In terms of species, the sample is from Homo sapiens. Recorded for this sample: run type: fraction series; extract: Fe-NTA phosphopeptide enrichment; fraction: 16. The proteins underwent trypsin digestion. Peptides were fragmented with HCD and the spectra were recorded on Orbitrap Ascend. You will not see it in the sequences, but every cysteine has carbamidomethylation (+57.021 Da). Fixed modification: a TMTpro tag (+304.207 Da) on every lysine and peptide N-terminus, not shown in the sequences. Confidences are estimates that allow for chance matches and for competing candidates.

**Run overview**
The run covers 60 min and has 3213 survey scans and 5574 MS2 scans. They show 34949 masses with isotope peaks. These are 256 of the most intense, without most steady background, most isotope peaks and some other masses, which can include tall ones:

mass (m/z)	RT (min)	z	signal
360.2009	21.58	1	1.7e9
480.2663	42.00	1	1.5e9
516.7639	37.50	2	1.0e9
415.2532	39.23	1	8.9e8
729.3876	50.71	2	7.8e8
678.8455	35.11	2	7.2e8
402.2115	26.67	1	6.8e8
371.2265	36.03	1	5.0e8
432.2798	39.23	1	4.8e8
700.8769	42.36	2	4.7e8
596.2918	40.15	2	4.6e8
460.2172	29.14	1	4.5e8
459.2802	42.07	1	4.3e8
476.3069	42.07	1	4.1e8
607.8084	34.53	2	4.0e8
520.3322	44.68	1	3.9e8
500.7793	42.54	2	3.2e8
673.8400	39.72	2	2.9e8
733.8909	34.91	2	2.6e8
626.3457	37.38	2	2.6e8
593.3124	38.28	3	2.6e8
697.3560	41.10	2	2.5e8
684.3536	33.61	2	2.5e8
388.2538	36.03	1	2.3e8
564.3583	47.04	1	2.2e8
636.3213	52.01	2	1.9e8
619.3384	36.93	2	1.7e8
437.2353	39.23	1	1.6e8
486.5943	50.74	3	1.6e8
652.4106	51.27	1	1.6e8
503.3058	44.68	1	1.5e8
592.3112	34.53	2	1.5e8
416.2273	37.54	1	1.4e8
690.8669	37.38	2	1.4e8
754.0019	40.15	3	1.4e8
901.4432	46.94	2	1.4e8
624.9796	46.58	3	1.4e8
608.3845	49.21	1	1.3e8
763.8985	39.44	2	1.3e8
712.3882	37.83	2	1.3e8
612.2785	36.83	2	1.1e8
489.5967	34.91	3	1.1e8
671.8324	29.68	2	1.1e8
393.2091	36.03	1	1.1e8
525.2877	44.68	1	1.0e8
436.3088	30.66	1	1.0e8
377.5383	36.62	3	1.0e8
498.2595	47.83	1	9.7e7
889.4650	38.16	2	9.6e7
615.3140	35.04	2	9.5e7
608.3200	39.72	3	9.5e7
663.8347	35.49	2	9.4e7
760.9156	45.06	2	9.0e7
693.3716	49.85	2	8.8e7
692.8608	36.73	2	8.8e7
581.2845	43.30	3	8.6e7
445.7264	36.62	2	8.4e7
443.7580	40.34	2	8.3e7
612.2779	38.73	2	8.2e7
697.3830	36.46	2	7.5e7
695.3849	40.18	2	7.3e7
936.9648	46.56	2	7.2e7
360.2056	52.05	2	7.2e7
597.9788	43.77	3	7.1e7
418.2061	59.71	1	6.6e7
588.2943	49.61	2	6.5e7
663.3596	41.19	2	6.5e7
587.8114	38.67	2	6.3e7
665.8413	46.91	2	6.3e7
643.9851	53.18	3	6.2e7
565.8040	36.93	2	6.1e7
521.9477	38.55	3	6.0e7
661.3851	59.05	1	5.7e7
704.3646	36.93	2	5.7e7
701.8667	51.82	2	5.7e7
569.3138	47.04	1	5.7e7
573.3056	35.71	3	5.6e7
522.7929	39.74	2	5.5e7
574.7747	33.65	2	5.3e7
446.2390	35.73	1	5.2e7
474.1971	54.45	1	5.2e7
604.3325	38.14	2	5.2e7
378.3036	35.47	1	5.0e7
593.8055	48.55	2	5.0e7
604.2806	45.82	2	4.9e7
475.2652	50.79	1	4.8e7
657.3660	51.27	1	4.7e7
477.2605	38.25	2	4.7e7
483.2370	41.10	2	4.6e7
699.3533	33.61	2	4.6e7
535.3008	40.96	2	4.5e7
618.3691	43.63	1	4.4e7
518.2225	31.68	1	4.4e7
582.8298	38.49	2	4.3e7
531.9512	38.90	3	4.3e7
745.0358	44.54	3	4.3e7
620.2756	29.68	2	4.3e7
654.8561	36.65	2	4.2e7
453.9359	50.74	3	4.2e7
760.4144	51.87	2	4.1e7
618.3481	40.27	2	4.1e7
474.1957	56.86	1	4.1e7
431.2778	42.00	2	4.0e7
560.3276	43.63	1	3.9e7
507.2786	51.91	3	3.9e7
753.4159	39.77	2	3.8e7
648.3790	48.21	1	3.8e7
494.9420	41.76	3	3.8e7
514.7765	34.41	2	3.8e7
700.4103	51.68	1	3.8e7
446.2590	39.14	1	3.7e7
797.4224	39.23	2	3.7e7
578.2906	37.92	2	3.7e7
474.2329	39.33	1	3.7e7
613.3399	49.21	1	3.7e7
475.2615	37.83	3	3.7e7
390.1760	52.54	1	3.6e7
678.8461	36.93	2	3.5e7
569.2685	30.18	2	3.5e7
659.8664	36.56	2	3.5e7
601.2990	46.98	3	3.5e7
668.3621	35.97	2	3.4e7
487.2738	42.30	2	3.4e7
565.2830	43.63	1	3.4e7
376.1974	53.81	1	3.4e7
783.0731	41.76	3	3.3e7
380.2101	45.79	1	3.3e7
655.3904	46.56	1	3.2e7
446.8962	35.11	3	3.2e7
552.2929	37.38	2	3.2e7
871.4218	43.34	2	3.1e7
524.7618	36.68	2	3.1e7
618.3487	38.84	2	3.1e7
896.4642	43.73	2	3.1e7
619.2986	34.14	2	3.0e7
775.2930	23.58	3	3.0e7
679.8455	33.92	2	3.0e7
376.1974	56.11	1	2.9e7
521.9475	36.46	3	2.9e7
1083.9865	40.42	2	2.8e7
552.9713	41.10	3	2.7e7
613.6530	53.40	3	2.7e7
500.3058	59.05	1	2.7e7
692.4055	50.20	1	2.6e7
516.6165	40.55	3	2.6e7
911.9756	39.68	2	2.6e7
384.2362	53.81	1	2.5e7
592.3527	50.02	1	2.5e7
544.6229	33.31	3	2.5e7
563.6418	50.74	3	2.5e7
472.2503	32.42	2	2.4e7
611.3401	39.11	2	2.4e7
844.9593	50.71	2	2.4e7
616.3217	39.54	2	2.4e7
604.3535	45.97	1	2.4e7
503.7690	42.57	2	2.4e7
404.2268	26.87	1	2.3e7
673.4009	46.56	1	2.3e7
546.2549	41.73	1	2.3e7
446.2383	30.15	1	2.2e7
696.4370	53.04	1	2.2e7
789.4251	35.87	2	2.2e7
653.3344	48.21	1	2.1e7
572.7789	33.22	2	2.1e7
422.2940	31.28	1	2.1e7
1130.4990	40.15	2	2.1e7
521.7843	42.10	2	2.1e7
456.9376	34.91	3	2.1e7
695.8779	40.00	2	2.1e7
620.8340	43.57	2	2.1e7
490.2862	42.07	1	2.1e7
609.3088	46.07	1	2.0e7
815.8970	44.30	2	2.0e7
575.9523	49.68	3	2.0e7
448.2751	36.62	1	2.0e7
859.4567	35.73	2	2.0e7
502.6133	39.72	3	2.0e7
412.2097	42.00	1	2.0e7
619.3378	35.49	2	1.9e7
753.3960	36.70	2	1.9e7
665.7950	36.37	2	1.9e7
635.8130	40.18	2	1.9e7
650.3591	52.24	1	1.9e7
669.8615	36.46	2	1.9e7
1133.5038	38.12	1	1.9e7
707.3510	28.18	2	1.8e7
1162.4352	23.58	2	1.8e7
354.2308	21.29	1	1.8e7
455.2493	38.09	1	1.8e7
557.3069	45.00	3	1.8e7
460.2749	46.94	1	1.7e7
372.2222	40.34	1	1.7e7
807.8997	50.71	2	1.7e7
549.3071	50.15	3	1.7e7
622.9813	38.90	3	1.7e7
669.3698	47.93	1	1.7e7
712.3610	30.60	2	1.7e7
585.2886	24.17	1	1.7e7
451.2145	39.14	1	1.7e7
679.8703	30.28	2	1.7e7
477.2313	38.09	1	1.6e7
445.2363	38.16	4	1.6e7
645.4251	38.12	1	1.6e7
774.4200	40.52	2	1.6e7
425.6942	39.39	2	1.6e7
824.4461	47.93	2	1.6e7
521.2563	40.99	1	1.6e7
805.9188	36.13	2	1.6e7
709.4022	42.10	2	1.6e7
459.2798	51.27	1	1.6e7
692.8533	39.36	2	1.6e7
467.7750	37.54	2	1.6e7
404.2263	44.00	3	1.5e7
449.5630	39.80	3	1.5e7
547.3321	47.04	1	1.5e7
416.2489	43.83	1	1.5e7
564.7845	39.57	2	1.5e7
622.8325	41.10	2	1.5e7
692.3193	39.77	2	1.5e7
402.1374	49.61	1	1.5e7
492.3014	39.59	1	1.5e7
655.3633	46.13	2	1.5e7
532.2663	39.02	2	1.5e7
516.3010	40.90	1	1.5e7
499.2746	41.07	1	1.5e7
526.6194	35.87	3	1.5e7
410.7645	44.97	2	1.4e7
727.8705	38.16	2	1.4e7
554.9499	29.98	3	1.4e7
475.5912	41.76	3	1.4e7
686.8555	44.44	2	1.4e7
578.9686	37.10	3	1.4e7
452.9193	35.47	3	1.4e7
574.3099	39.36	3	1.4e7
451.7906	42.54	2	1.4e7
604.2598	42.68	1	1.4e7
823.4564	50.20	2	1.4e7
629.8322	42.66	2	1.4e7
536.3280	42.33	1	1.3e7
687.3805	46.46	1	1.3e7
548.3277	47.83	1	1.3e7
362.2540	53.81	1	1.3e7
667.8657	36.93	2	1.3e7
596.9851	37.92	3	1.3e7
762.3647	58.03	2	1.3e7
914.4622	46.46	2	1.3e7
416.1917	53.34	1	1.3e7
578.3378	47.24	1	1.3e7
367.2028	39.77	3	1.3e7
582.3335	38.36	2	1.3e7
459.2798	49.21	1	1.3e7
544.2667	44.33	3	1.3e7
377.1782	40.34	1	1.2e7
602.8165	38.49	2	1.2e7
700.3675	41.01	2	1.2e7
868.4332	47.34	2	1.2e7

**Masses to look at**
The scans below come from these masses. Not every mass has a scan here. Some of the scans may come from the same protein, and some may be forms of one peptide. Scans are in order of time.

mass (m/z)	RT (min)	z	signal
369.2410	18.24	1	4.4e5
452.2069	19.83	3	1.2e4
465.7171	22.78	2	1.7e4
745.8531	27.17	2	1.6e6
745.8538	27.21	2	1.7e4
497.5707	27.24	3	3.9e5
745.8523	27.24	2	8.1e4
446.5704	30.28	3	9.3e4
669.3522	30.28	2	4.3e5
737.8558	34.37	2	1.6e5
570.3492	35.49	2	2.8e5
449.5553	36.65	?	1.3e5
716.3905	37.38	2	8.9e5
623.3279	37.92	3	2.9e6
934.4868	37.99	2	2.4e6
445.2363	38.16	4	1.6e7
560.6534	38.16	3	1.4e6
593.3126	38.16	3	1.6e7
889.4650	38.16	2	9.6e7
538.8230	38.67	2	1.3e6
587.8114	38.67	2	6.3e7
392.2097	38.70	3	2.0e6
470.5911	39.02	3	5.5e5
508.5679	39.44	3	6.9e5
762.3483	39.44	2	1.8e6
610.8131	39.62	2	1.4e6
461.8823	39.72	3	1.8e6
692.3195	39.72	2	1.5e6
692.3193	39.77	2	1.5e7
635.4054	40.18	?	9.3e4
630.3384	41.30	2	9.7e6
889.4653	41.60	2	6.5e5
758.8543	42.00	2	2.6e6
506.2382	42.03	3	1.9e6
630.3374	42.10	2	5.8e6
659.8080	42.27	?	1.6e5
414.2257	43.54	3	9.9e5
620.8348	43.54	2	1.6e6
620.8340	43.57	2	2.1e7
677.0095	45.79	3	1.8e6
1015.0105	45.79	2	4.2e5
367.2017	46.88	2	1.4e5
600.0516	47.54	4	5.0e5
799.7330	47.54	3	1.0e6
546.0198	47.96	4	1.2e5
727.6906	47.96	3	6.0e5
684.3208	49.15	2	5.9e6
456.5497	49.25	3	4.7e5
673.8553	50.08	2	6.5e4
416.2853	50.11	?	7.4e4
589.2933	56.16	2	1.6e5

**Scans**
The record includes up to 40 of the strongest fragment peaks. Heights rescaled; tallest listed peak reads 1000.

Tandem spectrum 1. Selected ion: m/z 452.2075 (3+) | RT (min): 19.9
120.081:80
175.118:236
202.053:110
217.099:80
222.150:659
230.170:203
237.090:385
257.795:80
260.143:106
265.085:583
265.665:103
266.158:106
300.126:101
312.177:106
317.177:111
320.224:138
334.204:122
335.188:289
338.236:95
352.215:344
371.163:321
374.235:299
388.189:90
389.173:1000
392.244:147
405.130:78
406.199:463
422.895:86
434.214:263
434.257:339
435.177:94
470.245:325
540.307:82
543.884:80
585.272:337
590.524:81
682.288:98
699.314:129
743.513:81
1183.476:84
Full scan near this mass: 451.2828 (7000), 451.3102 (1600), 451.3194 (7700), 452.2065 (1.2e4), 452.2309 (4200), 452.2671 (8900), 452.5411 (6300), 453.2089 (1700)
Interpreted peaks:
- y1, 175.12
- y2, 312.18
- b1, 392.24
- y4, 470.25
- y5, 585.27
- y6-NH3, 682.29
- y6, 699.31
Best candidate: SPS[+79.9663]NDSAHR 85%; or S[+79.9663]PSNDSAHR 15%
These differ only in where the modification sits.
Protein: Zinc finger CCCH domain-containing protein 13 (ZC3H13, Q5T200)

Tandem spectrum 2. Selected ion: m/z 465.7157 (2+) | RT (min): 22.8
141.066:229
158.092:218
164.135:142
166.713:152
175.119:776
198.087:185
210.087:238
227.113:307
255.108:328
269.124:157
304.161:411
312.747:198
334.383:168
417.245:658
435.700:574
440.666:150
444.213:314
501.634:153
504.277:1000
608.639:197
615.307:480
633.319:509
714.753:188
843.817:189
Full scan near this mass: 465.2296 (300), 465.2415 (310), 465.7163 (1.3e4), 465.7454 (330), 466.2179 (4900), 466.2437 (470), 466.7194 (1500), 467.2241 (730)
Interpreted peaks: -
Best candidate: no confident match

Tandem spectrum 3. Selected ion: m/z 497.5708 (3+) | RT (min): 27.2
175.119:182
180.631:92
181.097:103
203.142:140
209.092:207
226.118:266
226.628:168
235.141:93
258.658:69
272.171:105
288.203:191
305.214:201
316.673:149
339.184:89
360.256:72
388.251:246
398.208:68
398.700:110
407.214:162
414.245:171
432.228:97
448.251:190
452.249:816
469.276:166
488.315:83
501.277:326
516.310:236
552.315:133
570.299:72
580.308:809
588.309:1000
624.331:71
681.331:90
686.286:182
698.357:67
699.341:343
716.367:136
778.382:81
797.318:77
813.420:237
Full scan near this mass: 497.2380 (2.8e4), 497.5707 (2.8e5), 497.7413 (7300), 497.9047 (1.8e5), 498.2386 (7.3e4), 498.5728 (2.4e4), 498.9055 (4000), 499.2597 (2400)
Interpreted peaks:
- y1, 175.12
- internal QP, 226.12
- y2, 288.20
- intact tag, 305.21
- y8-H3PO4^2, 407.21
- y4-H3PO4, 414.25
- b1, 452.25
- y5-H3PO4, 501.28
- b2-CH4SO, 516.31
- a2, 552.32
- b2, 580.31
- y6-H3PO4, 588.31
- y6, 686.29
- y7-H3PO4, 716.37
- y7-NH3, 797.32
- y8-H3PO4, 813.42
Best candidate: M[+15.9949]QPQSSGS[+79.9663]LR 95%
Protein: Bridge-like lipid transfer protein family member 1 (BLTP1, Q2LD37)

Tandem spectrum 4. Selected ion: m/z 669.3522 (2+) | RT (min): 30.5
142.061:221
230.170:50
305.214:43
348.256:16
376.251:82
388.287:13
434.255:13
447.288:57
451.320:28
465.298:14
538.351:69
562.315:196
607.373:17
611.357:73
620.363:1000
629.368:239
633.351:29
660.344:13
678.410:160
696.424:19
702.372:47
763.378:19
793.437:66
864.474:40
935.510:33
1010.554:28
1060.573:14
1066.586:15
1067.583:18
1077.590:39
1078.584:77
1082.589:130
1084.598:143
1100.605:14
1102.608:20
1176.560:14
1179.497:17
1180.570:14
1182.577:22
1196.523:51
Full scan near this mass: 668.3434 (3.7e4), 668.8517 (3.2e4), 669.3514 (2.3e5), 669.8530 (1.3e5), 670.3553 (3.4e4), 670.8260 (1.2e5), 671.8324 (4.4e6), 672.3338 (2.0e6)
Interpreted peaks:
- intact tag, 305.21
- a1, 348.26
- b1, 376.25
- b2, 447.29
- y1, 451.32
- y2, 538.35
- y3-H3PO4, 607.37
- precursor-H3PO4^2, 620.36
- b4, 633.35
- precursor-H2O^2, 660.34
- b5-H3PO4, 702.37
- y5-H3PO4, 793.44
- y6-H3PO4, 864.47
Best candidate: AAGES[+79.9663]SK 99%
Protein: Oligodendrocyte transcription factor 3 (OLIG3, Q7RTU3)

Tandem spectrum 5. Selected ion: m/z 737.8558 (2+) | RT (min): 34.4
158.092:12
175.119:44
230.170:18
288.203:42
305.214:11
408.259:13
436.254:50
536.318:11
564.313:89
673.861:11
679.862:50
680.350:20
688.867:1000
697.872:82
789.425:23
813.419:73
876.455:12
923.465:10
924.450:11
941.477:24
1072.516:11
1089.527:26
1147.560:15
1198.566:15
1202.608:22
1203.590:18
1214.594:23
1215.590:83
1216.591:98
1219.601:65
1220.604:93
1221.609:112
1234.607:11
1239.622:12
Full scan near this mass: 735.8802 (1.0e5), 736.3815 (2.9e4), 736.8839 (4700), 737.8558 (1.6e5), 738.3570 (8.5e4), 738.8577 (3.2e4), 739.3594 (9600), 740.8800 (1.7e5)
Compared with scan 3, this peptide measures about 15.99 Da lighter. Shared peaks include that scan's y1 and y2. Moved by the same mass: scan 3's b1 to 436.25, b2 to 564.31.
Interpreted peaks:
- y1-NH3, 158.09
- y1, 175.12
- y2, 288.20
- intact tag, 305.21
- a1, 408.26
- b1, 436.25
- a2, 536.32
- b2, 564.31
- precursor-H3PO4^2, 688.87
- b4, 789.43
- y8-H3PO4, 813.42
- b5, 876.46
- y9-H3PO4, 941.48
- b8-H3PO4, 1089.53
- b9-H3PO4, 1202.61
Best candidate: MQPQSSGS[+79.9663]LR 55%; or MQPQSS[+79.9663]GSLR 40%
These differ only in where the modification sits.
Protein: Bridge-like lipid transfer protein family member 1 (BLTP1, Q2LD37)

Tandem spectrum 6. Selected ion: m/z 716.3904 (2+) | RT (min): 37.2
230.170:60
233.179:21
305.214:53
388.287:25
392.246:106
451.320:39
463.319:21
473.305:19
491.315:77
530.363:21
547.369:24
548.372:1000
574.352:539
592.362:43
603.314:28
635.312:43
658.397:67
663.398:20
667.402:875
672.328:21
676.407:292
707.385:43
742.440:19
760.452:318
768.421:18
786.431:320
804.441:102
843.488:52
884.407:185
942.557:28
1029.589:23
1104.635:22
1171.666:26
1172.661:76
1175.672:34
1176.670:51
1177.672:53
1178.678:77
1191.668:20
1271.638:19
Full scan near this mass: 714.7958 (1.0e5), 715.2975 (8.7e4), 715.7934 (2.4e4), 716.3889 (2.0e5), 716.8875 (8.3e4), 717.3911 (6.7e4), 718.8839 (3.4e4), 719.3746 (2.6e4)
Interpreted peaks:
- intact tag, 305.21
- b1, 392.25
- y1, 451.32
- a2, 463.32
- b2-H2O, 473.31
- b2, 491.32
- y2-H2O, 530.36
- y2, 548.37
- b3-H3PO4, 574.35
- y3, 663.40
- precursor-H3PO4^2, 667.40
- b3, 672.33
- precursor-H2O^2, 707.39
- y4-H2O, 742.44
- y4, 760.45
- b5-H3PO4, 786.43
- y5-H3PO4, 843.49
- b5, 884.41
- y6-H3PO4, 942.56
Best candidate: SVT[+79.9663]PDPK 99%
Protein: Death effector domain-containing protein (DEDD, O75618)

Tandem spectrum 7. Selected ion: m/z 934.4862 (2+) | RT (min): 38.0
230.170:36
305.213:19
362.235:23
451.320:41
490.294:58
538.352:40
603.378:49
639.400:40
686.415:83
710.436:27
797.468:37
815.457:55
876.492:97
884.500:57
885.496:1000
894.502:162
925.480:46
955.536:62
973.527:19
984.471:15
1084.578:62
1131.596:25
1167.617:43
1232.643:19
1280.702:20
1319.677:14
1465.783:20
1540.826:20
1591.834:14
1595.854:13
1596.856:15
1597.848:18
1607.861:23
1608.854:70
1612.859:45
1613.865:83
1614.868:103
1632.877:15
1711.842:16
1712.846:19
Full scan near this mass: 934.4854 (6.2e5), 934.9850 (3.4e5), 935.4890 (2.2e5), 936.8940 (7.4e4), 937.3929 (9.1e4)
Interpreted peaks:
- intact tag, 305.21
- b1, 362.24
- y1, 451.32
- b2, 490.29
- y2, 538.35
- b3, 603.38
- y3, 639.40
- b4-H3PO4, 686.42
- y4, 710.44
- y5, 797.47
- b5-H3PO4, 815.46
- y6, 884.50
- precursor-H3PO4^2, 885.50
- precursor-H2O^2, 925.48
- y7, 955.54
- b7-H3PO4, 973.53
- b6, 984.47
- y8, 1084.58
- b9-H3PO4, 1131.60
- y9-H3PO4, 1167.62
- b10-H3PO4, 1232.64
- y10-H3PO4, 1280.70
- b11-H3PO4, 1319.68
Best candidate: GQLT[+79.9663]EASSATSK 99%
Protein: Inositol 1,4,5-trisphosphate-gated calcium channel ITPR2 (ITPR2, Q14571)

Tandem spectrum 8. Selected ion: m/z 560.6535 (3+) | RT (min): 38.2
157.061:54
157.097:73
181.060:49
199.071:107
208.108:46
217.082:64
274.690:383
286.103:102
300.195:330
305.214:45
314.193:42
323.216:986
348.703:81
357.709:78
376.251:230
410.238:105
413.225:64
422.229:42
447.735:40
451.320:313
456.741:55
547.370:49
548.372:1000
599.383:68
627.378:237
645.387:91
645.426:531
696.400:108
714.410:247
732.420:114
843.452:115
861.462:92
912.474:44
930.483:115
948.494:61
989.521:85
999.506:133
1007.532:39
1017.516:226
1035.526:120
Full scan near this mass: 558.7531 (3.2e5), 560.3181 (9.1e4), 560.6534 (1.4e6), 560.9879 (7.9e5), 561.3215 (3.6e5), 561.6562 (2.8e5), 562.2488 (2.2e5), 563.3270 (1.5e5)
Interpreted peaks:
- internal S[-18.0106]S, 157.06
- internal SE-H2O, 199.07
- internal SE, 217.08
- y2^2, 274.69
- intact tag, 305.21
- y3^2, 323.22
- b1, 376.25
- y1, 451.32
- y2, 548.37
- b4-H2O, 627.38
- b4, 645.39
- y3, 645.43
- b5-H2O, 714.41
- b5, 732.42
- b6-H2O, 843.45
- b6, 861.46
- b7-H2O, 930.48
- b7, 948.49
- a8, 1007.53
- b8-H2O, 1017.52
- b8, 1035.53
Best candidate: AS[-18.0106]SLSESSPPK 45%; or ASS[-18.0106]LSESSPPK 40%; or something else 15%
These differ only in where the modification sits.
Protein: LIM domain and actin-binding protein 1 (LIMA1, Q9UHB6)

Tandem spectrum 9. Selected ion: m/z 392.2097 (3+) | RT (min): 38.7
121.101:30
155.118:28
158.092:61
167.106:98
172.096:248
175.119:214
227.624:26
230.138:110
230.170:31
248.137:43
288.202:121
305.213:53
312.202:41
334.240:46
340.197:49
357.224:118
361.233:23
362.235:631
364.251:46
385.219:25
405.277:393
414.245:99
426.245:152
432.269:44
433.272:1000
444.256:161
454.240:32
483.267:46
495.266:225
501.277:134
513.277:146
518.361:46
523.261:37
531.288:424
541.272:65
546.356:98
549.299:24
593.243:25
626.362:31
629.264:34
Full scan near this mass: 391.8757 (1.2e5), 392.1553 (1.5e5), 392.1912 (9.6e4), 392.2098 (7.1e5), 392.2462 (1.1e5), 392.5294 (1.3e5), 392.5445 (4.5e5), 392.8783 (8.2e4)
Interpreted peaks:
- y1-NH3, 158.09
- y1, 175.12
- y2, 288.20
- intact tag, 305.21
- a1, 334.24
- y3-H3PO4, 357.22
- b1, 362.24
- a2, 405.28
- b2, 433.27
- y4-H3PO4, 444.26
- a3, 518.36
- y5-H3PO4, 531.29
- b3, 546.36
- y5, 629.26
Best candidate: GALSSS[+79.9663]LR 80%; or GALSS[+79.9663]SLR 15%
These differ only in where the modification sits.
Protein: IQ motif and SEC7 domain-containing protein 2 (IQSEC2, Q5JU85)

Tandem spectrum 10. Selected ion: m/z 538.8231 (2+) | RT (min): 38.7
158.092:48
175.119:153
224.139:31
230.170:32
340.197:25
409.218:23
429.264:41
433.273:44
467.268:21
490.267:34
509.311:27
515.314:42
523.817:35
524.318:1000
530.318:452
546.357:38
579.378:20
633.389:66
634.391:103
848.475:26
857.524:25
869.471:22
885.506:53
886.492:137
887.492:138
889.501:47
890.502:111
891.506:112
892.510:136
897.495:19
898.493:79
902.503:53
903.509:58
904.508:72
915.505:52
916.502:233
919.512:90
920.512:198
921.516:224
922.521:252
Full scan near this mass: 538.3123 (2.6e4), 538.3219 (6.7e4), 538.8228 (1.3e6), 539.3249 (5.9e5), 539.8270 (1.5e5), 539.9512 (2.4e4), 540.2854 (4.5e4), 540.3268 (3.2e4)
Interpreted peaks:
- y1-NH3, 158.09
- y1, 175.12
- y3-NH3, 340.20
- b2, 433.27
- precursor-NH3^2, 530.32
- b3, 546.36
- b4, 633.39
Best candidate: GALSSS[-18.0106]LR 50%; or GALSS[-18.0106]SLR 10%; or something else 40%
These differ only in where the modification sits.
Protein: IQ motif and SEC7 domain-containing protein 2 (IQSEC2, Q5JU85), if the peptide is right

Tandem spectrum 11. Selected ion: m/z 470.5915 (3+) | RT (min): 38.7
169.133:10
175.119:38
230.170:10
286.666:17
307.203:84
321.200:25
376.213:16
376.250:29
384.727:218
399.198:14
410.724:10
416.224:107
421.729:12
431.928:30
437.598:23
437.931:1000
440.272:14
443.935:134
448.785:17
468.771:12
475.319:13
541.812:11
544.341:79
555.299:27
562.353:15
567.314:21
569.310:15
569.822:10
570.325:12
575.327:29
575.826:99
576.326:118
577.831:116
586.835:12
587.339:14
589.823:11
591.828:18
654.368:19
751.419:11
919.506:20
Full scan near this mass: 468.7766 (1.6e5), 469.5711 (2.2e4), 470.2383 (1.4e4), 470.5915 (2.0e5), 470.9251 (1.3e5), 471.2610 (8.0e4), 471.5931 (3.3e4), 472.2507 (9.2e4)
Interpreted peaks:
- y1, 175.12
- y5^2, 286.67
- y7-NH3^2, 376.21
- b1, 376.25
- y7^2, 384.73
- y4-NH3, 399.20
- y4, 416.22
- precursor-H3PO4^3, 437.93
- b6-H3PO4^2, 448.79
- y9-H3PO4^2, 468.77
- b2, 475.32
- b3-H3PO4, 544.34
- y5-NH3, 555.30
- y6-NH3, 654.37
- y7-NH3, 751.42
Best candidate: AVS[+79.9663]PVRPSGR 99%
Protein: DNA-binding protein inhibitor ID-4 (ID4, P47928)

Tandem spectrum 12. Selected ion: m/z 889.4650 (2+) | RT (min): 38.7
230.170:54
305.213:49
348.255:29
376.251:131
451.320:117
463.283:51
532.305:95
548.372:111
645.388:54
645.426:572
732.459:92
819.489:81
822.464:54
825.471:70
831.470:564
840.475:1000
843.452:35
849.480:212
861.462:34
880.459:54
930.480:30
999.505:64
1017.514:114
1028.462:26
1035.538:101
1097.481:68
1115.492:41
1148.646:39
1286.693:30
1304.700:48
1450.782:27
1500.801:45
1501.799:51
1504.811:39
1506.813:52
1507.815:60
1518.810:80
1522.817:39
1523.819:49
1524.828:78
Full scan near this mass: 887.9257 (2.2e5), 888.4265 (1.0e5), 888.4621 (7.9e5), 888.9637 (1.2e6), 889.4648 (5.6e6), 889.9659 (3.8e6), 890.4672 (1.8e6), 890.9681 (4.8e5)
Interpreted peaks:
- intact tag, 305.21
- a1, 348.26
- b1, 376.25
- y1, 451.32
- b2, 463.28
- b3-H3PO4, 532.31
- y2, 548.37
- b4-H3PO4, 645.39
- y3, 645.43
- y4, 732.46
- y5, 819.49
- precursor-H3PO4^2, 840.48
- b6-H3PO4, 861.46
- precursor-H2O^2, 880.46
- b7-H2O, 1028.46
- b8-H2O, 1115.49
- y8, 1148.65
- y10-H3PO4, 1304.70
Best candidate: ASS[+79.9663]LSESSPPK 98%
Protein: LIM domain and actin-binding protein 1 (LIMA1, Q9UHB6)

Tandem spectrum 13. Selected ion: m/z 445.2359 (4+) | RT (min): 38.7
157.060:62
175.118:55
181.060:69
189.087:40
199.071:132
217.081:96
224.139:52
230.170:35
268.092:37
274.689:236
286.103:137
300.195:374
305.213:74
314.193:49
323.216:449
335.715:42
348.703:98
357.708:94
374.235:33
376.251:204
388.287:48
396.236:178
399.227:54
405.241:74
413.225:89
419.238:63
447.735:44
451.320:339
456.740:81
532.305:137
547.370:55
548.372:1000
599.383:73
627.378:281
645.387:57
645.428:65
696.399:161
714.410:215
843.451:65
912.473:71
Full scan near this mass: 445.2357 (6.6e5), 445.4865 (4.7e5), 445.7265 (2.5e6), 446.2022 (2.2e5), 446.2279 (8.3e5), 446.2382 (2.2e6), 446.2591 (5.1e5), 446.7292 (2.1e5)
Interpreted peaks:
- internal SE-CO, 189.09
- internal SE-H2O, 199.07
- internal SE, 217.08
- y2^2, 274.69
- intact tag, 305.21
- y3^2, 323.22
- b1, 376.25
- y1, 451.32
- b3-H3PO4, 532.31
- y2, 548.37
- b4-H3PO4, 645.39
- y3, 645.43
Best candidate: ASS[+79.9663]LSESSPPK 30%; or AS[+79.9663]SLSESSPPK 25%; or ASSLSESS[+79.9663]PPK 20%; or ASSLS[+79.9663]ESSPPK 15%
These differ only in where the modification sits.
Protein: LIM domain and actin-binding protein 1 (LIMA1, Q9UHB6)

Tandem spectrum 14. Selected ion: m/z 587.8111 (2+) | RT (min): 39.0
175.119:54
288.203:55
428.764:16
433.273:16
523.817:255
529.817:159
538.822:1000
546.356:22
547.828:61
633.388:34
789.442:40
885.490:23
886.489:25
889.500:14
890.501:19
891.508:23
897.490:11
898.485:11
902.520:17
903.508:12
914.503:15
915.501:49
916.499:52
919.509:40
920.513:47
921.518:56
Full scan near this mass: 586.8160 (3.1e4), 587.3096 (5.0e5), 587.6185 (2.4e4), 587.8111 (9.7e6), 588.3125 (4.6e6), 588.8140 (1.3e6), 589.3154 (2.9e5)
Interpreted peaks:
- y1, 175.12
- y2, 288.20
- b2, 433.27
- precursor-H3PO4^2, 538.82
- b3, 546.36
- b4, 633.39
- b6-H3PO4, 789.44
- b7-H3PO4, 902.52
Best candidate: GALSSS[+79.9663]LR 50%; or GALSS[+79.9663]SLR 45%
These differ only in where the modification sits.
Protein: IQ motif and SEC7 domain-containing protein 2 (IQSEC2, Q5JU85)

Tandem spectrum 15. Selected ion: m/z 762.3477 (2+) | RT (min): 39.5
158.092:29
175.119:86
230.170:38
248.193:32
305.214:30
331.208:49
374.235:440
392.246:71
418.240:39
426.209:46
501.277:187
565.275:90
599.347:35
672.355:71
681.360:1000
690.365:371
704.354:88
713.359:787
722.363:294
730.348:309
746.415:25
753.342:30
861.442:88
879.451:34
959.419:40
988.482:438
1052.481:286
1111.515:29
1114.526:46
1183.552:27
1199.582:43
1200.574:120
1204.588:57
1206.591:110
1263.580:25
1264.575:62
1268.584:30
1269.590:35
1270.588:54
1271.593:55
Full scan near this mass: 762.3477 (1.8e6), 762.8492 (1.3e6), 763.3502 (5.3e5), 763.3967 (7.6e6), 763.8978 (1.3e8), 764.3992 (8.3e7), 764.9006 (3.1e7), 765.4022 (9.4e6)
Interpreted peaks:
- y1-NH3, 158.09
- y1, 175.12
- intact tag, 305.21
- y3, 331.21
- y4, 418.24
- y5-CH4SO, 501.28
- y5, 565.28
- b4-H3PO4, 599.35
- precursor-H3PO4^2, 713.36
- precursor-CH4SO^2, 730.35
- b5-H3PO4, 746.42
- precursor-H2O^2, 753.34
- b6-H3PO4, 861.44
- b6, 959.42
- y10-CH4SO, 988.48
- y10, 1052.48
Best candidate: S[+79.9663]PGAFDM[+15.9949]SGVR 99%
Protein: Epsin-1 (EPN1, Q9Y6I3)

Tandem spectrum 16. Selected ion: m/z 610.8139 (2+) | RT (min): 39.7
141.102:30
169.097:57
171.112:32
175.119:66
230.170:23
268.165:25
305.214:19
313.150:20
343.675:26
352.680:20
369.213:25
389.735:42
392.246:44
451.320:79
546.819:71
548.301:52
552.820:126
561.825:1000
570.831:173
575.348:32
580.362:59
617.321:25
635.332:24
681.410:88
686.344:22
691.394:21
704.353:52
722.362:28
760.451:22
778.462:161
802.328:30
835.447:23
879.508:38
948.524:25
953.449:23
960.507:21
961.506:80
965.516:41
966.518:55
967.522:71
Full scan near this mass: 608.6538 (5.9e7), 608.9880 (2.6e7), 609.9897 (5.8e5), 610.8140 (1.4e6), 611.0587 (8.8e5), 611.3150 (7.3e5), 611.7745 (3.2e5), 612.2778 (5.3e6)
Interpreted peaks:
- y1, 175.12
- intact tag, 305.21
- b1, 392.25
- b3-H3PO4, 548.30
- precursor-H3PO4^2, 561.83
- y5, 575.35
- b4-H3PO4, 635.33
- b5-H3PO4, 722.36
- b5-H2O, 802.33
- b6-H3PO4, 835.45
- b7-H3PO4, 948.52
Best candidate: SSS[+79.9663]SSLLR 60%; or SS[+79.9663]SSSLLR 30%
These differ only in where the modification sits.
Protein: Transmembrane protein 237 (TMEM237, Q96Q45)

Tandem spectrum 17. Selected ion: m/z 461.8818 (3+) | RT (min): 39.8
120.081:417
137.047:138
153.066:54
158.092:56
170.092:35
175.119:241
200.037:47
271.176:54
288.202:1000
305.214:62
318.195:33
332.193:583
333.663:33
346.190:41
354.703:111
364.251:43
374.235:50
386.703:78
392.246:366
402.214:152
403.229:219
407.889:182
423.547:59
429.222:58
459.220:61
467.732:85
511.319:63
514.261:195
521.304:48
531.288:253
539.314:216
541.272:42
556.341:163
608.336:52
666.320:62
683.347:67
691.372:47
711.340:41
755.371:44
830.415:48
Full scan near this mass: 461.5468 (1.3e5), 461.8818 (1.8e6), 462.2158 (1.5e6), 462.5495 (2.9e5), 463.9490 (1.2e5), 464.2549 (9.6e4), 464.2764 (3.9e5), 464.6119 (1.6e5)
Interpreted peaks:
- imm F, 120.08
- y1-NH3, 158.09
- y1, 175.12
- y2-NH3, 271.18
- y2, 288.20
- intact tag, 305.21
- a1, 364.25
- b1, 392.25
- y3, 403.23
- precursor-H3PO4^3, 429.22
- a2, 511.32
- y4-NH3, 514.26
- b2-H2O, 521.30
- y4, 531.29
- b2, 539.31
- b3-H3PO4, 608.34
- b4-H3PO4, 755.37
Best candidate: SFS[+79.9663]M[+15.9949]QDLR 99%
Protein: Receptor expression-enhancing protein 4 (REEP4, Q9H6H4)

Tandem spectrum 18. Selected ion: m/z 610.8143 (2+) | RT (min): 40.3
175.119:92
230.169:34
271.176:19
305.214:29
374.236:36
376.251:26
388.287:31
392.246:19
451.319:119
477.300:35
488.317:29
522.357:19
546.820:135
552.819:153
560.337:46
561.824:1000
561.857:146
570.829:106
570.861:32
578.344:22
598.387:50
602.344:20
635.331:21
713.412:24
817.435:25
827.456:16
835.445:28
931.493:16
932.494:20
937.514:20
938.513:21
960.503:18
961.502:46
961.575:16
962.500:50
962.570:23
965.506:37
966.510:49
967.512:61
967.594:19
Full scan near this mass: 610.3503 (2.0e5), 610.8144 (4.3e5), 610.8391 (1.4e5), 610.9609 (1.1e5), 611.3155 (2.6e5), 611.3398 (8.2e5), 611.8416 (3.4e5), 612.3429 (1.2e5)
Interpreted peaks:
- y1, 175.12
- y2-NH3, 271.18
- intact tag, 305.21
- b1, 392.25
- y4, 488.32
- precursor-H3PO4^2, 561.82
- b4-H3PO4, 635.33
- b6-H3PO4, 835.45
Best candidate: SSS[+79.9663]SSLLR 35%; or SS[+79.9663]SSSLLR 30%; or SSSS[+79.9663]SLLR 25%; or S[+79.9663]SSSSLLR 5%
These differ only in where the modification sits.
Protein: Transmembrane protein 237 (TMEM237, Q96Q45)

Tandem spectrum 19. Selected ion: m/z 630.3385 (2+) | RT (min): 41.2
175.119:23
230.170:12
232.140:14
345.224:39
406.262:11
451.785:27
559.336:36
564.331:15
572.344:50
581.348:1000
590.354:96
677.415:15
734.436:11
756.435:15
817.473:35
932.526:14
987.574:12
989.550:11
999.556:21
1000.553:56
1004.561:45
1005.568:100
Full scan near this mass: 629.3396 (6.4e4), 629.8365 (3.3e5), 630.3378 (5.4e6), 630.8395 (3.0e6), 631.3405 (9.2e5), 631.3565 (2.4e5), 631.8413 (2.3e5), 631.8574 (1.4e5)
Interpreted peaks:
- y1, 175.12
- y2, 232.14
- y3, 345.22
- b1, 406.26
- b3, 564.33
- precursor-H3PO4^2, 581.35
- b4, 677.42
- b5, 734.44
- y8-H3PO4, 756.44
- b6-H3PO4, 817.47
- b8-H3PO4, 987.57
Best candidate: TASIGT[+79.9663]LGR 99%
Protein: Neogenin (NEO1, Q92859)

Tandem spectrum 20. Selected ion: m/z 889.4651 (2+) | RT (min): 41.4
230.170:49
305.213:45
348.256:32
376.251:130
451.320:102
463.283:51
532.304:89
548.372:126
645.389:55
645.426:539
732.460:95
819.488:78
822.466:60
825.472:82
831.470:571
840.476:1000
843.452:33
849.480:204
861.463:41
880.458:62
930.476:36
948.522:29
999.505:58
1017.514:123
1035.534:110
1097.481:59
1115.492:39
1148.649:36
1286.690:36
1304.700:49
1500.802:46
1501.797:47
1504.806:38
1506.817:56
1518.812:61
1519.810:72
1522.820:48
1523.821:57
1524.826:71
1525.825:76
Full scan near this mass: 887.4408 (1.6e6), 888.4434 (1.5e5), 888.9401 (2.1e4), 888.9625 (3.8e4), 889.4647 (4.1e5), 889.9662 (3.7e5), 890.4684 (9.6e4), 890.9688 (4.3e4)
Same precursor as scan 12, but 3 min later. Recurring here: that scan's b1, b2, y1, y2, y3, y4, y5 and y8.
Interpreted peaks:
- intact tag, 305.21
- a1, 348.26
- b1, 376.25
- y1, 451.32
- b2, 463.28
- b3-H3PO4, 532.30
- y2, 548.37
- b4-H3PO4, 645.39
- y3, 645.43
- y4, 732.46
- y5, 819.49
- precursor-H3PO4^2, 840.48
- b6-H3PO4, 861.46
- precursor-H2O^2, 880.46
- b8-H3PO4, 1035.53
- b8-H2O, 1115.49
- y8, 1148.65
- y10-H3PO4, 1304.70
Best candidate: ASS[+79.9663]LSESSPPK 95%
Protein: LIM domain and actin-binding protein 1 (LIMA1, Q9UHB6)

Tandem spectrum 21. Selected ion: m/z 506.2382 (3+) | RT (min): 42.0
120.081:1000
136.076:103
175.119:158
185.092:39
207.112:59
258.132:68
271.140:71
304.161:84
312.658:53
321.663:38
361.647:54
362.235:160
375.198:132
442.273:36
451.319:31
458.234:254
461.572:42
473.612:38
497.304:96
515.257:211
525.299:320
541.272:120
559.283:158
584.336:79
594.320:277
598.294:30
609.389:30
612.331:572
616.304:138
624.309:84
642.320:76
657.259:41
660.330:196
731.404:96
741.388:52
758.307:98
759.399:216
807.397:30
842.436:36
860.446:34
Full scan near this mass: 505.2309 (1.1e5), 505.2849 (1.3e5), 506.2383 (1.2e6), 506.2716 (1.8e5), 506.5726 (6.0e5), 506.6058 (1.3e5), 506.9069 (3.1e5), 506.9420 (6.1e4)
Interpreted peaks:
- imm F, 120.08
- imm Y, 136.08
- y1, 175.12
- y2, 304.16
- b1, 362.24
- y3, 375.20
- y4-H3PO4, 458.23
- a2, 497.30
- b2, 525.30
- y5-H3PO4, 559.28
- a3, 584.34
- b3-H2O, 594.32
- b3, 612.33
- y5, 657.26
- y6-H3PO4, 660.33
- a4, 731.40
- b4-H2O, 741.39
- y6, 758.31
- b4, 759.40
- y7-H3PO4, 807.40
- b5-H2O, 842.44
- b5, 860.45
Best candidate: GYSFTTT[+79.9663]AER 95%
Protein: Actin, cytoplasmic 2 (ACTG1, P63261) (or a close relative)

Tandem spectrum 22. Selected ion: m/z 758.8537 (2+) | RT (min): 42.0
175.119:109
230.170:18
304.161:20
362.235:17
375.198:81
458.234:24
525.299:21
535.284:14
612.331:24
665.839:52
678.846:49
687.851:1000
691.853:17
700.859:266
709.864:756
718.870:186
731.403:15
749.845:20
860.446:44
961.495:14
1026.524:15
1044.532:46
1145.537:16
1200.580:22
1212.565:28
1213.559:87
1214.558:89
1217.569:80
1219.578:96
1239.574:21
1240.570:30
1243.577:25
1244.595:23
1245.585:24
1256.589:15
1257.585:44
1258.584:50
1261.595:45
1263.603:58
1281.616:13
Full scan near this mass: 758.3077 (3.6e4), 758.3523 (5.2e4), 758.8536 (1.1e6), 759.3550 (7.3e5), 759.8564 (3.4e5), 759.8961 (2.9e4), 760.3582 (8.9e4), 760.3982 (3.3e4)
Same neutral mass as scan 21, in a different charge state and at about the same time. The peaks in common include scan 21's b1, b2, b3, b5, y1, y2 and y3.
Interpreted peaks:
- y1, 175.12
- y2, 304.16
- b1, 362.24
- y3, 375.20
- y4-H3PO4, 458.23
- b2, 525.30
- b3, 612.33
- precursor-H3PO4^2, 709.86
- precursor-H2O^2, 749.85
- b5, 860.45
- b6, 961.50
- b7-H3PO4, 1044.53
Best candidate: GYSFTTT[+79.9663]AER 98%
Protein: Actin, cytoplasmic 2 (ACTG1, P63261) (or a close relative)

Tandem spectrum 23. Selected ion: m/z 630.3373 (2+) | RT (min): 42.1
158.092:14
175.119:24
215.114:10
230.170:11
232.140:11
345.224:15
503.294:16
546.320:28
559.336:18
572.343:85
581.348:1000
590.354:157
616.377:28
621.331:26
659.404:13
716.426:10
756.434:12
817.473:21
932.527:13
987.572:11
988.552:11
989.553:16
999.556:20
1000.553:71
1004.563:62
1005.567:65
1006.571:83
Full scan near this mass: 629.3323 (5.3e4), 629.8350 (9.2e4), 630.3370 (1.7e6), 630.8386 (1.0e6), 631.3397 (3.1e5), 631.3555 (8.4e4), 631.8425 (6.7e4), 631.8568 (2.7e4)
The same precursor as scan 19. A modification may sit on another residue here, which would move the fragments between the two sites. Recurring here: scan 19's y1, y2 and y3.
Interpreted peaks:
- y1-NH3, 158.09
- y1, 175.12
- y2-NH3, 215.11
- y2, 232.14
- y3, 345.22
- y5, 503.29
- b3-H3PO4, 546.32
- precursor-H3PO4^2, 581.35
- y6, 616.38
- precursor-H2O^2, 621.33
- b4-H3PO4, 659.40
- b5-H3PO4, 716.43
- y8-H3PO4, 756.43
- b6-H3PO4, 817.47
- b8-H3PO4, 987.57
Best candidate: TAS[+79.9663]IGTLGR 75%; or T[+79.9663]ASIGTLGR 20%
These differ only in where the modification sits.
Protein: Neogenin (NEO1, Q92859)

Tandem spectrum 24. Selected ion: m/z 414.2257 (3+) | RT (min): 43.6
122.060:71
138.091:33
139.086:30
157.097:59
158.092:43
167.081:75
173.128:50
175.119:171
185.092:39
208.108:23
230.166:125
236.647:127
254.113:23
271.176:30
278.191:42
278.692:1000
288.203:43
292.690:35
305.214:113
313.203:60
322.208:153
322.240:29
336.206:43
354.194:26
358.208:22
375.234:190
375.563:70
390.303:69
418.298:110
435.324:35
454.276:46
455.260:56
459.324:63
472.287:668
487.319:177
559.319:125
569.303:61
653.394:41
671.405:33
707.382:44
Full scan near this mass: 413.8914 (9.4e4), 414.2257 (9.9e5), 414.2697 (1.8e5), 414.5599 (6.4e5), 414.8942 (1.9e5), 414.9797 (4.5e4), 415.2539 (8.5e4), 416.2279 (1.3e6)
Interpreted peaks:
- internal PS-CO, 157.10
- y1-NH3, 158.09
- internal PS-H2O, 167.08
- y1, 175.12
- internal PS, 185.09
- y4^2, 236.65
- y2-NH3, 271.18
- y2, 288.20
- intact tag, 305.21
- y3-NH3, 358.21
- y3, 375.23
- a1, 390.30
- b1, 418.30
- y4-H2O, 454.28
- y4-NH3, 455.26
- y4, 472.29
- b2-H3PO4, 487.32
- y5, 559.32
- b4-H3PO4, 671.41
Best candidate: LS[+79.9663]PSPSLR 99%
Protein: Zinc finger CCCH domain-containing protein 13 (ZC3H13, Q5T200)

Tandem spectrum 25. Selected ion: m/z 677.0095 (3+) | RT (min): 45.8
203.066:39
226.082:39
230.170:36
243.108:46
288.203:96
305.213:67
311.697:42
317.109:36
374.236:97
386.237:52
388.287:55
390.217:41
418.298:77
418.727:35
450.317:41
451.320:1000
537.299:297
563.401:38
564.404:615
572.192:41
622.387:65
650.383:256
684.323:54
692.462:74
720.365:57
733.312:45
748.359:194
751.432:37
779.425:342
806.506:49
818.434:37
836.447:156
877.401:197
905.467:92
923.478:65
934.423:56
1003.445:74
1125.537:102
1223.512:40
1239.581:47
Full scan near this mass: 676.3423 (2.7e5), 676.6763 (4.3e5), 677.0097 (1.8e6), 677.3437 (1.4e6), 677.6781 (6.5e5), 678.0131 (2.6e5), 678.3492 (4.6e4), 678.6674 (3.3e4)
Interpreted peaks:
- internal SD, 203.07
- internal NQ, 243.11
- intact tag, 305.21
- internal SDN, 317.11
- y1, 451.32
- b2-H3PO4, 537.30
- y2, 564.40
- b3-H3PO4, 650.38
- y3, 692.46
- a3, 720.37
- b3, 748.36
- b4-H3PO4, 779.43
- y4, 806.51
- b5-H3PO4, 836.45
- b4, 877.40
- b6-H3PO4, 923.48
- b5, 934.42
- b6-H2O, 1003.45
- b8-H3PO4, 1125.54
- b8, 1223.51
- b9-H3PO4, 1239.58
Best candidate: S[+79.9663]YLEGSSDNQLK 99%
Protein: Probable ATP-dependent RNA helicase DDX20 (DDX20, Q9UHI6)

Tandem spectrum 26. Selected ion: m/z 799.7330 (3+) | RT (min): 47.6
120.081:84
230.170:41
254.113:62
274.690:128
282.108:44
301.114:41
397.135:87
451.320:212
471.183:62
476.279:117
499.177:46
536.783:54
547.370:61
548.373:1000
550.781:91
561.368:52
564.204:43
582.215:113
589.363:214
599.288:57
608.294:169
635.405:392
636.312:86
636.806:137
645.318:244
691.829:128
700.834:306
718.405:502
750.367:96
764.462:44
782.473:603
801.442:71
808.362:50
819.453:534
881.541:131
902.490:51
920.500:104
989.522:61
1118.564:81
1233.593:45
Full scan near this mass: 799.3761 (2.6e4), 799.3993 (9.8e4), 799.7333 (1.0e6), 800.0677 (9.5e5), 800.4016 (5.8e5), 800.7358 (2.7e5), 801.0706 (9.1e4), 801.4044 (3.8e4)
Interpreted peaks:
- imm F, 120.08
- y2^2, 274.69
- internal DGQ, 301.11
- y1, 451.32
- b2, 476.28
- y2, 548.37
- a3, 561.37
- b3, 589.36
- y3, 635.41
- b4, 718.41
- y4-H2O, 764.46
- y4, 782.47
- b5-H2O, 801.44
- b5, 819.45
- y5, 881.54
- b6-H2O, 902.49
- b6, 920.50
- b7-H3PO4, 989.52
- b8-H3PO4, 1118.56
- b9-H3PO4, 1233.59
Best candidate: GNIETTS[+79.9663]EDGQVFSPK 98%
Protein: Zinc finger CCCH domain-containing protein 13 (ZC3H13, Q5T200)

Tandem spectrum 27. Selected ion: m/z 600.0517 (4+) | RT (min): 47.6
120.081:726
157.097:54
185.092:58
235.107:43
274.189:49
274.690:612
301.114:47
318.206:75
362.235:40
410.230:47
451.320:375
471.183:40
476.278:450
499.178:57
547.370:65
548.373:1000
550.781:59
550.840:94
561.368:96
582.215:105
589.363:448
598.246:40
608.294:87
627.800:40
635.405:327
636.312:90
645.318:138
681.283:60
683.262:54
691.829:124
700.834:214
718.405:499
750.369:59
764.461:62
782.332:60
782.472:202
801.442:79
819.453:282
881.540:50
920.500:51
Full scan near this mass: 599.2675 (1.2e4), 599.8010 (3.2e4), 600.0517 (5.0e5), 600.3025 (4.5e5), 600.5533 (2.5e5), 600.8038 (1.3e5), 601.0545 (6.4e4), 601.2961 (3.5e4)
Same neutral mass as scan 26, in a different charge state and at about the same time. Recurring here: that scan's b5, b6, y1, y2, y2^2, y3, y4 and y5.
Interpreted peaks:
- imm F, 120.08
- internal SP-CO, 157.10
- internal SP, 185.09
- internal FS, 235.11
- y2^2, 274.69
- internal DGQ, 301.11
- y3^2, 318.21
- b1, 362.24
- y1, 451.32
- b2, 476.28
- y2, 548.37
- a3, 561.37
- b3, 589.36
- y3, 635.41
- b4, 718.41
- y4-H2O, 764.46
- y4, 782.47
- b5-H2O, 801.44
- b5, 819.45
- y5, 881.54
- b6, 920.50
Best candidate: GNIETTS[+79.9663]EDGQVFSPK 95%
Protein: Zinc finger CCCH domain-containing protein 13 (ZC3H13, Q5T200)

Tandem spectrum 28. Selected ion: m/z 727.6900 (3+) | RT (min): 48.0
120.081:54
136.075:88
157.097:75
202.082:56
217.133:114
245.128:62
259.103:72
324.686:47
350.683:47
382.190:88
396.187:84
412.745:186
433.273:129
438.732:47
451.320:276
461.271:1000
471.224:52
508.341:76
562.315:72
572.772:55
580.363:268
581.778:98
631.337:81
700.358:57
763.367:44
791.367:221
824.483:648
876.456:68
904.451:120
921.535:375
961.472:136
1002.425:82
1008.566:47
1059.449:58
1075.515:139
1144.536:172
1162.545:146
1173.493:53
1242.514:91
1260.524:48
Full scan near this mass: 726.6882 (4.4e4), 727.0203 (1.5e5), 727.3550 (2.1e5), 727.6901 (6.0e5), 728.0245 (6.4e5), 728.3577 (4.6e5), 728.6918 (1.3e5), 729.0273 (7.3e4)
Interpreted peaks:
- imm F, 120.08
- internal NS, 202.08
- internal PF-CO, 217.13
- internal PF, 245.13
- internal GNS, 259.10
- internal NSPP, 396.19
- y4^2, 412.75
- b1, 433.27
- y1, 451.32
- y5^2, 461.27
- internal PPFE, 471.22
- b2, 562.32
- y2, 580.36
- b3-H3PO4, 631.34
- b4-H3PO4, 791.37
- y4, 824.48
- b5-H3PO4, 904.45
- y5, 921.54
- b6-H3PO4, 961.47
- b5, 1002.43
- y6, 1008.57
- b6, 1059.45
- b7-H3PO4, 1075.52
- b8-H3PO4, 1162.55
- b7, 1173.49
- b8-H2O, 1242.51
- b8, 1260.52
Best candidate: QES[+79.9663]CLGNSPPFEK 99%
Protein: Poly(ADP-ribose) glycohydrolase (PARG, Q86W56)

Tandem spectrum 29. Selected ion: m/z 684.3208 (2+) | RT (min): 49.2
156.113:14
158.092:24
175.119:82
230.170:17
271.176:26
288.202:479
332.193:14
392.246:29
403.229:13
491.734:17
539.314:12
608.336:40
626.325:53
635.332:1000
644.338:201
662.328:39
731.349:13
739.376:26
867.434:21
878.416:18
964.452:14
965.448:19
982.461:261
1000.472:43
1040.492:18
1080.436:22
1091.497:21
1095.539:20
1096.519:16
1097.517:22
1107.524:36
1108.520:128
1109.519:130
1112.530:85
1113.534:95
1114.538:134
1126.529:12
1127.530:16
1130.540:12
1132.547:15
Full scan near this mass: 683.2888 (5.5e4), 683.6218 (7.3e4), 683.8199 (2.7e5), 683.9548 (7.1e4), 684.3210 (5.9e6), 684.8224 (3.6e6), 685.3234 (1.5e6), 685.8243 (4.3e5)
Relative to scan 17, this peptide measures about 16.00 Da lighter. Shared peaks include that scan's b1, b2, y1, y2 and y3.
Interpreted peaks:
- y1-NH3, 158.09
- y1, 175.12
- y2-NH3, 271.18
- y2, 288.20
- b1, 392.25
- y3, 403.23
- b2, 539.31
- b3-H3PO4, 608.34
- precursor-H3PO4^2, 635.33
- y5, 662.33
- y6-H3PO4, 731.35
- b4-H3PO4, 739.38
- b5-H3PO4, 867.43
- y7-H3PO4, 878.42
- b6-H3PO4, 982.46
- b6, 1080.44
- b7-H3PO4, 1095.54
Best candidate: SFS[+79.9663]MQDLR 99%
Protein: Receptor expression-enhancing protein 4 (REEP4, Q9H6H4)

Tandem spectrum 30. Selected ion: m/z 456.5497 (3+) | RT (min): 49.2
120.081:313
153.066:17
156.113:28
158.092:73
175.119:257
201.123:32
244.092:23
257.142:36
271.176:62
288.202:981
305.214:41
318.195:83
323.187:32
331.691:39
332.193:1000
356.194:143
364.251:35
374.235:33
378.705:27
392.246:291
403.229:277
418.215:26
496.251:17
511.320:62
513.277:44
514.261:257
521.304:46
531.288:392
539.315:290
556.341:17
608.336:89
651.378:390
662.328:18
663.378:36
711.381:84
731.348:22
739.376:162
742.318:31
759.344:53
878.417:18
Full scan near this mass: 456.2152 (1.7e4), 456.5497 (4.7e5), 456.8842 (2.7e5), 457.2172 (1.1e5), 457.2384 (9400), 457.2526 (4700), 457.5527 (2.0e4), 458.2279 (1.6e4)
Same neutral mass as scan 29, in a different charge state and at about the same time. The peaks in common include that scan's b1, b2, y1, y2, y3 and y5.
Interpreted peaks:
- imm F, 120.08
- y1-NH3, 158.09
- y1, 175.12
- internal QD, 244.09
- y4-H2O^2, 257.14
- y2-NH3, 271.18
- y2, 288.20
- intact tag, 305.21
- a1, 364.25
- b1, 392.25
- y3, 403.23
- a2, 511.32
- y4-H2O, 513.28
- y4-NH3, 514.26
- b2-H2O, 521.30
- y4, 531.29
- b2, 539.32
- b3-H3PO4, 608.34
- y5, 662.33
- y6-H3PO4, 731.35
- b4-H3PO4, 739.38
- y7-H3PO4, 878.42
Best candidate: SFS[+79.9663]MQDLR 99%
Protein: Receptor expression-enhancing protein 4 (REEP4, Q9H6H4)

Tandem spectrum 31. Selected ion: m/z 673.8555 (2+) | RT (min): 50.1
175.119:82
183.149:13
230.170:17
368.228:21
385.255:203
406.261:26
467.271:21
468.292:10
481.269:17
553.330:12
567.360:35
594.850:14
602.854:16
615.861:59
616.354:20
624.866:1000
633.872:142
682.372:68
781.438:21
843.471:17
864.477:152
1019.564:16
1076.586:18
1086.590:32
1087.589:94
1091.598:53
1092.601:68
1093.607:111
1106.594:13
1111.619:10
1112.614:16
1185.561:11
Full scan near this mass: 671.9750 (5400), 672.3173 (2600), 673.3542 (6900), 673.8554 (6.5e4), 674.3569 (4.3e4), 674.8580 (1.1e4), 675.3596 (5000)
Interpreted peaks:
- y1, 175.12
- y3-NH3, 368.23
- y3, 385.26
- b1, 406.26
- y4-H3PO4, 468.29
- b2, 553.33
- y5-H3PO4, 567.36
- precursor-H3PO4^2, 624.87
- b3, 682.37
- b4, 781.44
- y7-H3PO4, 843.47
- b5-H3PO4, 864.48
Best candidate: TFEVT[+79.9663]PIR 99%
Protein: Delta(14)-sterol reductase LBR (LBR, Q14739)

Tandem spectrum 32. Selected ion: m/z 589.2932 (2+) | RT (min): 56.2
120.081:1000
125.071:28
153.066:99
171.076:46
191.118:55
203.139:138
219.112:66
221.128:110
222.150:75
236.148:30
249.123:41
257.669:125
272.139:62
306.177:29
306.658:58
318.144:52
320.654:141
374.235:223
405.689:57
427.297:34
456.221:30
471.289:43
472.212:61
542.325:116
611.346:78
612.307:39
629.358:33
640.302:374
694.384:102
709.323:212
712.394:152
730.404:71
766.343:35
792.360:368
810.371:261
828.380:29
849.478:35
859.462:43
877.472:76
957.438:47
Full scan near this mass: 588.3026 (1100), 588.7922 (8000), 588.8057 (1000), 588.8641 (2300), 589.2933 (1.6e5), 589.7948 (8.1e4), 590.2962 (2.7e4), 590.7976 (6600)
Interpreted peaks:
- imm F, 120.08
- internal FA-CO, 191.12
- y2, 203.14
- internal FA, 219.11
- internal TF-CO, 221.13
- internal TF, 249.12
- b2-H3PO4, 471.29
- b1, 472.21
- b3-H3PO4, 542.33
- a3, 612.31
- b4-H3PO4, 629.36
- b3, 640.30
- b4-H2O, 709.32
- b5-H3PO4, 730.40
- b5-H2O, 810.37
- b5, 828.38
- b6-H3PO4, 877.47
- b6-H2O, 957.44
Best candidate: S[+79.9663]PASTFAL 99%
Protein: LIM domain-binding protein 1 (LDB1, Q86U70)

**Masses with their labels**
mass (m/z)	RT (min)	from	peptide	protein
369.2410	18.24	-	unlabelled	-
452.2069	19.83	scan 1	SPS[+79.9663]NDSAHR (site uncertain)	ZC3H13
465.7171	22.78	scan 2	unlabelled	-
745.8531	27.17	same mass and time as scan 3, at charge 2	M[+15.9949]QPQSSGS[+79.9663]LR	BLTP1
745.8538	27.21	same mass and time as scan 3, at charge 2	M[+15.9949]QPQSSGS[+79.9663]LR	BLTP1
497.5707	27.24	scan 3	M[+15.9949]QPQSSGS[+79.9663]LR	BLTP1
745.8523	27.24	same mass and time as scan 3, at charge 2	M[+15.9949]QPQSSGS[+79.9663]LR	BLTP1
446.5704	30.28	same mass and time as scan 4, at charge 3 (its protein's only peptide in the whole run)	AAGES[+79.9663]SK	OLIG3 (rests on one peptide)
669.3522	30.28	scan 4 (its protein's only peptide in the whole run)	AAGES[+79.9663]SK	OLIG3 (rests on one peptide)
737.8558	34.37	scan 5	MQPQSSGS[+79.9663]LR (site uncertain)	BLTP1
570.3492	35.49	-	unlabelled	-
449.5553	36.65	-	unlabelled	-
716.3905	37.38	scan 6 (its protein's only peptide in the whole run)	SVT[+79.9663]PDPK	DEDD (rests on one peptide)
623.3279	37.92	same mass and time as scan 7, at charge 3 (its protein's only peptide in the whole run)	GQLT[+79.9663]EASSATSK	ITPR2 (rests on one peptide)
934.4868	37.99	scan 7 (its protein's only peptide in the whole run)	GQLT[+79.9663]EASSATSK	ITPR2 (rests on one peptide)
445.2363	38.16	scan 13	ASS[+79.9663]LSESSPPK (site uncertain)	LIMA1
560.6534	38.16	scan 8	AS[-18.0106]SLSESSPPK (site uncertain)	LIMA1
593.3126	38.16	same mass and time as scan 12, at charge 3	ASS[+79.9663]LSESSPPK	LIMA1
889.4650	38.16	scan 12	ASS[+79.9663]LSESSPPK	LIMA1
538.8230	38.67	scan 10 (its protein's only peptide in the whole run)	GALSSS[-18.0106]LR (uncertain)	IQSEC2, if the peptide is right (rests on one peptide)
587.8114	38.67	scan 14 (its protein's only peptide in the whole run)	GALSSS[+79.9663]LR (site uncertain)	IQSEC2 (rests on one peptide)
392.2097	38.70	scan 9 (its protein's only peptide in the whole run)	GALSSS[+79.9663]LR (site uncertain)	IQSEC2 (rests on one peptide)
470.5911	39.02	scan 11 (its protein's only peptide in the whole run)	AVS[+79.9663]PVRPSGR	ID4 (rests on one peptide)
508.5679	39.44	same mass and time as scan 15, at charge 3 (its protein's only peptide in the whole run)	S[+79.9663]PGAFDM[+15.9949]SGVR	EPN1 (rests on one peptide)
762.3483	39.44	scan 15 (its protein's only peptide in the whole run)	S[+79.9663]PGAFDM[+15.9949]SGVR	EPN1 (rests on one peptide)
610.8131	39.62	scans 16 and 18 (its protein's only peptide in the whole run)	SSS[+79.9663]SSLLR (site uncertain)	TMEM237 (rests on one peptide)
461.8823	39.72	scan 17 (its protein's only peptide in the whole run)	SFS[+79.9663]M[+15.9949]QDLR	REEP4 (rests on one peptide)
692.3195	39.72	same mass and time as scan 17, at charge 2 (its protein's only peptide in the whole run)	SFS[+79.9663]M[+15.9949]QDLR	REEP4 (rests on one peptide)
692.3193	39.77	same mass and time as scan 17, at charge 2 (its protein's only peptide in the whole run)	SFS[+79.9663]M[+15.9949]QDLR	REEP4 (rests on one peptide)
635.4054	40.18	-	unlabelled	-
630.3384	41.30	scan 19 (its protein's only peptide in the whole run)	TASIGT[+79.9663]LGR	NEO1 (rests on one peptide)
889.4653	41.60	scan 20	ASS[+79.9663]LSESSPPK	LIMA1
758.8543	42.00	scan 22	GYSFTTT[+79.9663]AER	ACTG1 (or a close relative)
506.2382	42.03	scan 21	GYSFTTT[+79.9663]AER	ACTG1 (or a close relative)
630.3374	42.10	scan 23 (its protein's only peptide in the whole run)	TAS[+79.9663]IGTLGR (site uncertain)	NEO1 (rests on one peptide)
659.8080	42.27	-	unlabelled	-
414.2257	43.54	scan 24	LS[+79.9663]PSPSLR	ZC3H13
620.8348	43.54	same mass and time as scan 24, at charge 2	LS[+79.9663]PSPSLR	ZC3H13
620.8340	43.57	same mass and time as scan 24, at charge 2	LS[+79.9663]PSPSLR	ZC3H13
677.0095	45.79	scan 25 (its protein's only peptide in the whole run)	S[+79.9663]YLEGSSDNQLK	DDX20 (rests on one peptide)
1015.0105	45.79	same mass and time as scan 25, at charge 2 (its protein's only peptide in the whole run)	S[+79.9663]YLEGSSDNQLK	DDX20 (rests on one peptide)
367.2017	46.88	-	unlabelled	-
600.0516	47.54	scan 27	GNIETTS[+79.9663]EDGQVFSPK	ZC3H13
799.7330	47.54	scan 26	GNIETTS[+79.9663]EDGQVFSPK	ZC3H13
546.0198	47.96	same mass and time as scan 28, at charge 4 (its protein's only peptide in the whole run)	QES[+79.9663]CLGNSPPFEK	PARG (rests on one peptide)
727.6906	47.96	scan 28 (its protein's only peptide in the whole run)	QES[+79.9663]CLGNSPPFEK	PARG (rests on one peptide)
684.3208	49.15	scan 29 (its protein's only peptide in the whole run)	SFS[+79.9663]MQDLR	REEP4 (rests on one peptide)
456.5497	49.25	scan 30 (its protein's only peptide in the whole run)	SFS[+79.9663]MQDLR	REEP4 (rests on one peptide)
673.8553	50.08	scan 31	TFEVT[+79.9663]PIR	LBR
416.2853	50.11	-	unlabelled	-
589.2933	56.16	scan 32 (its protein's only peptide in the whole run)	S[+79.9663]PASTFAL	LDB1 (rests on one peptide)

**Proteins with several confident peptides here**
- Scans 1, 24, 26 and 27: 3 peptides of Zinc finger CCCH domain-containing protein 13 (ZC3H13, Q5T200). These scans cover residues 206-213, 980-995 and 1208-1216 of its 1668 residues.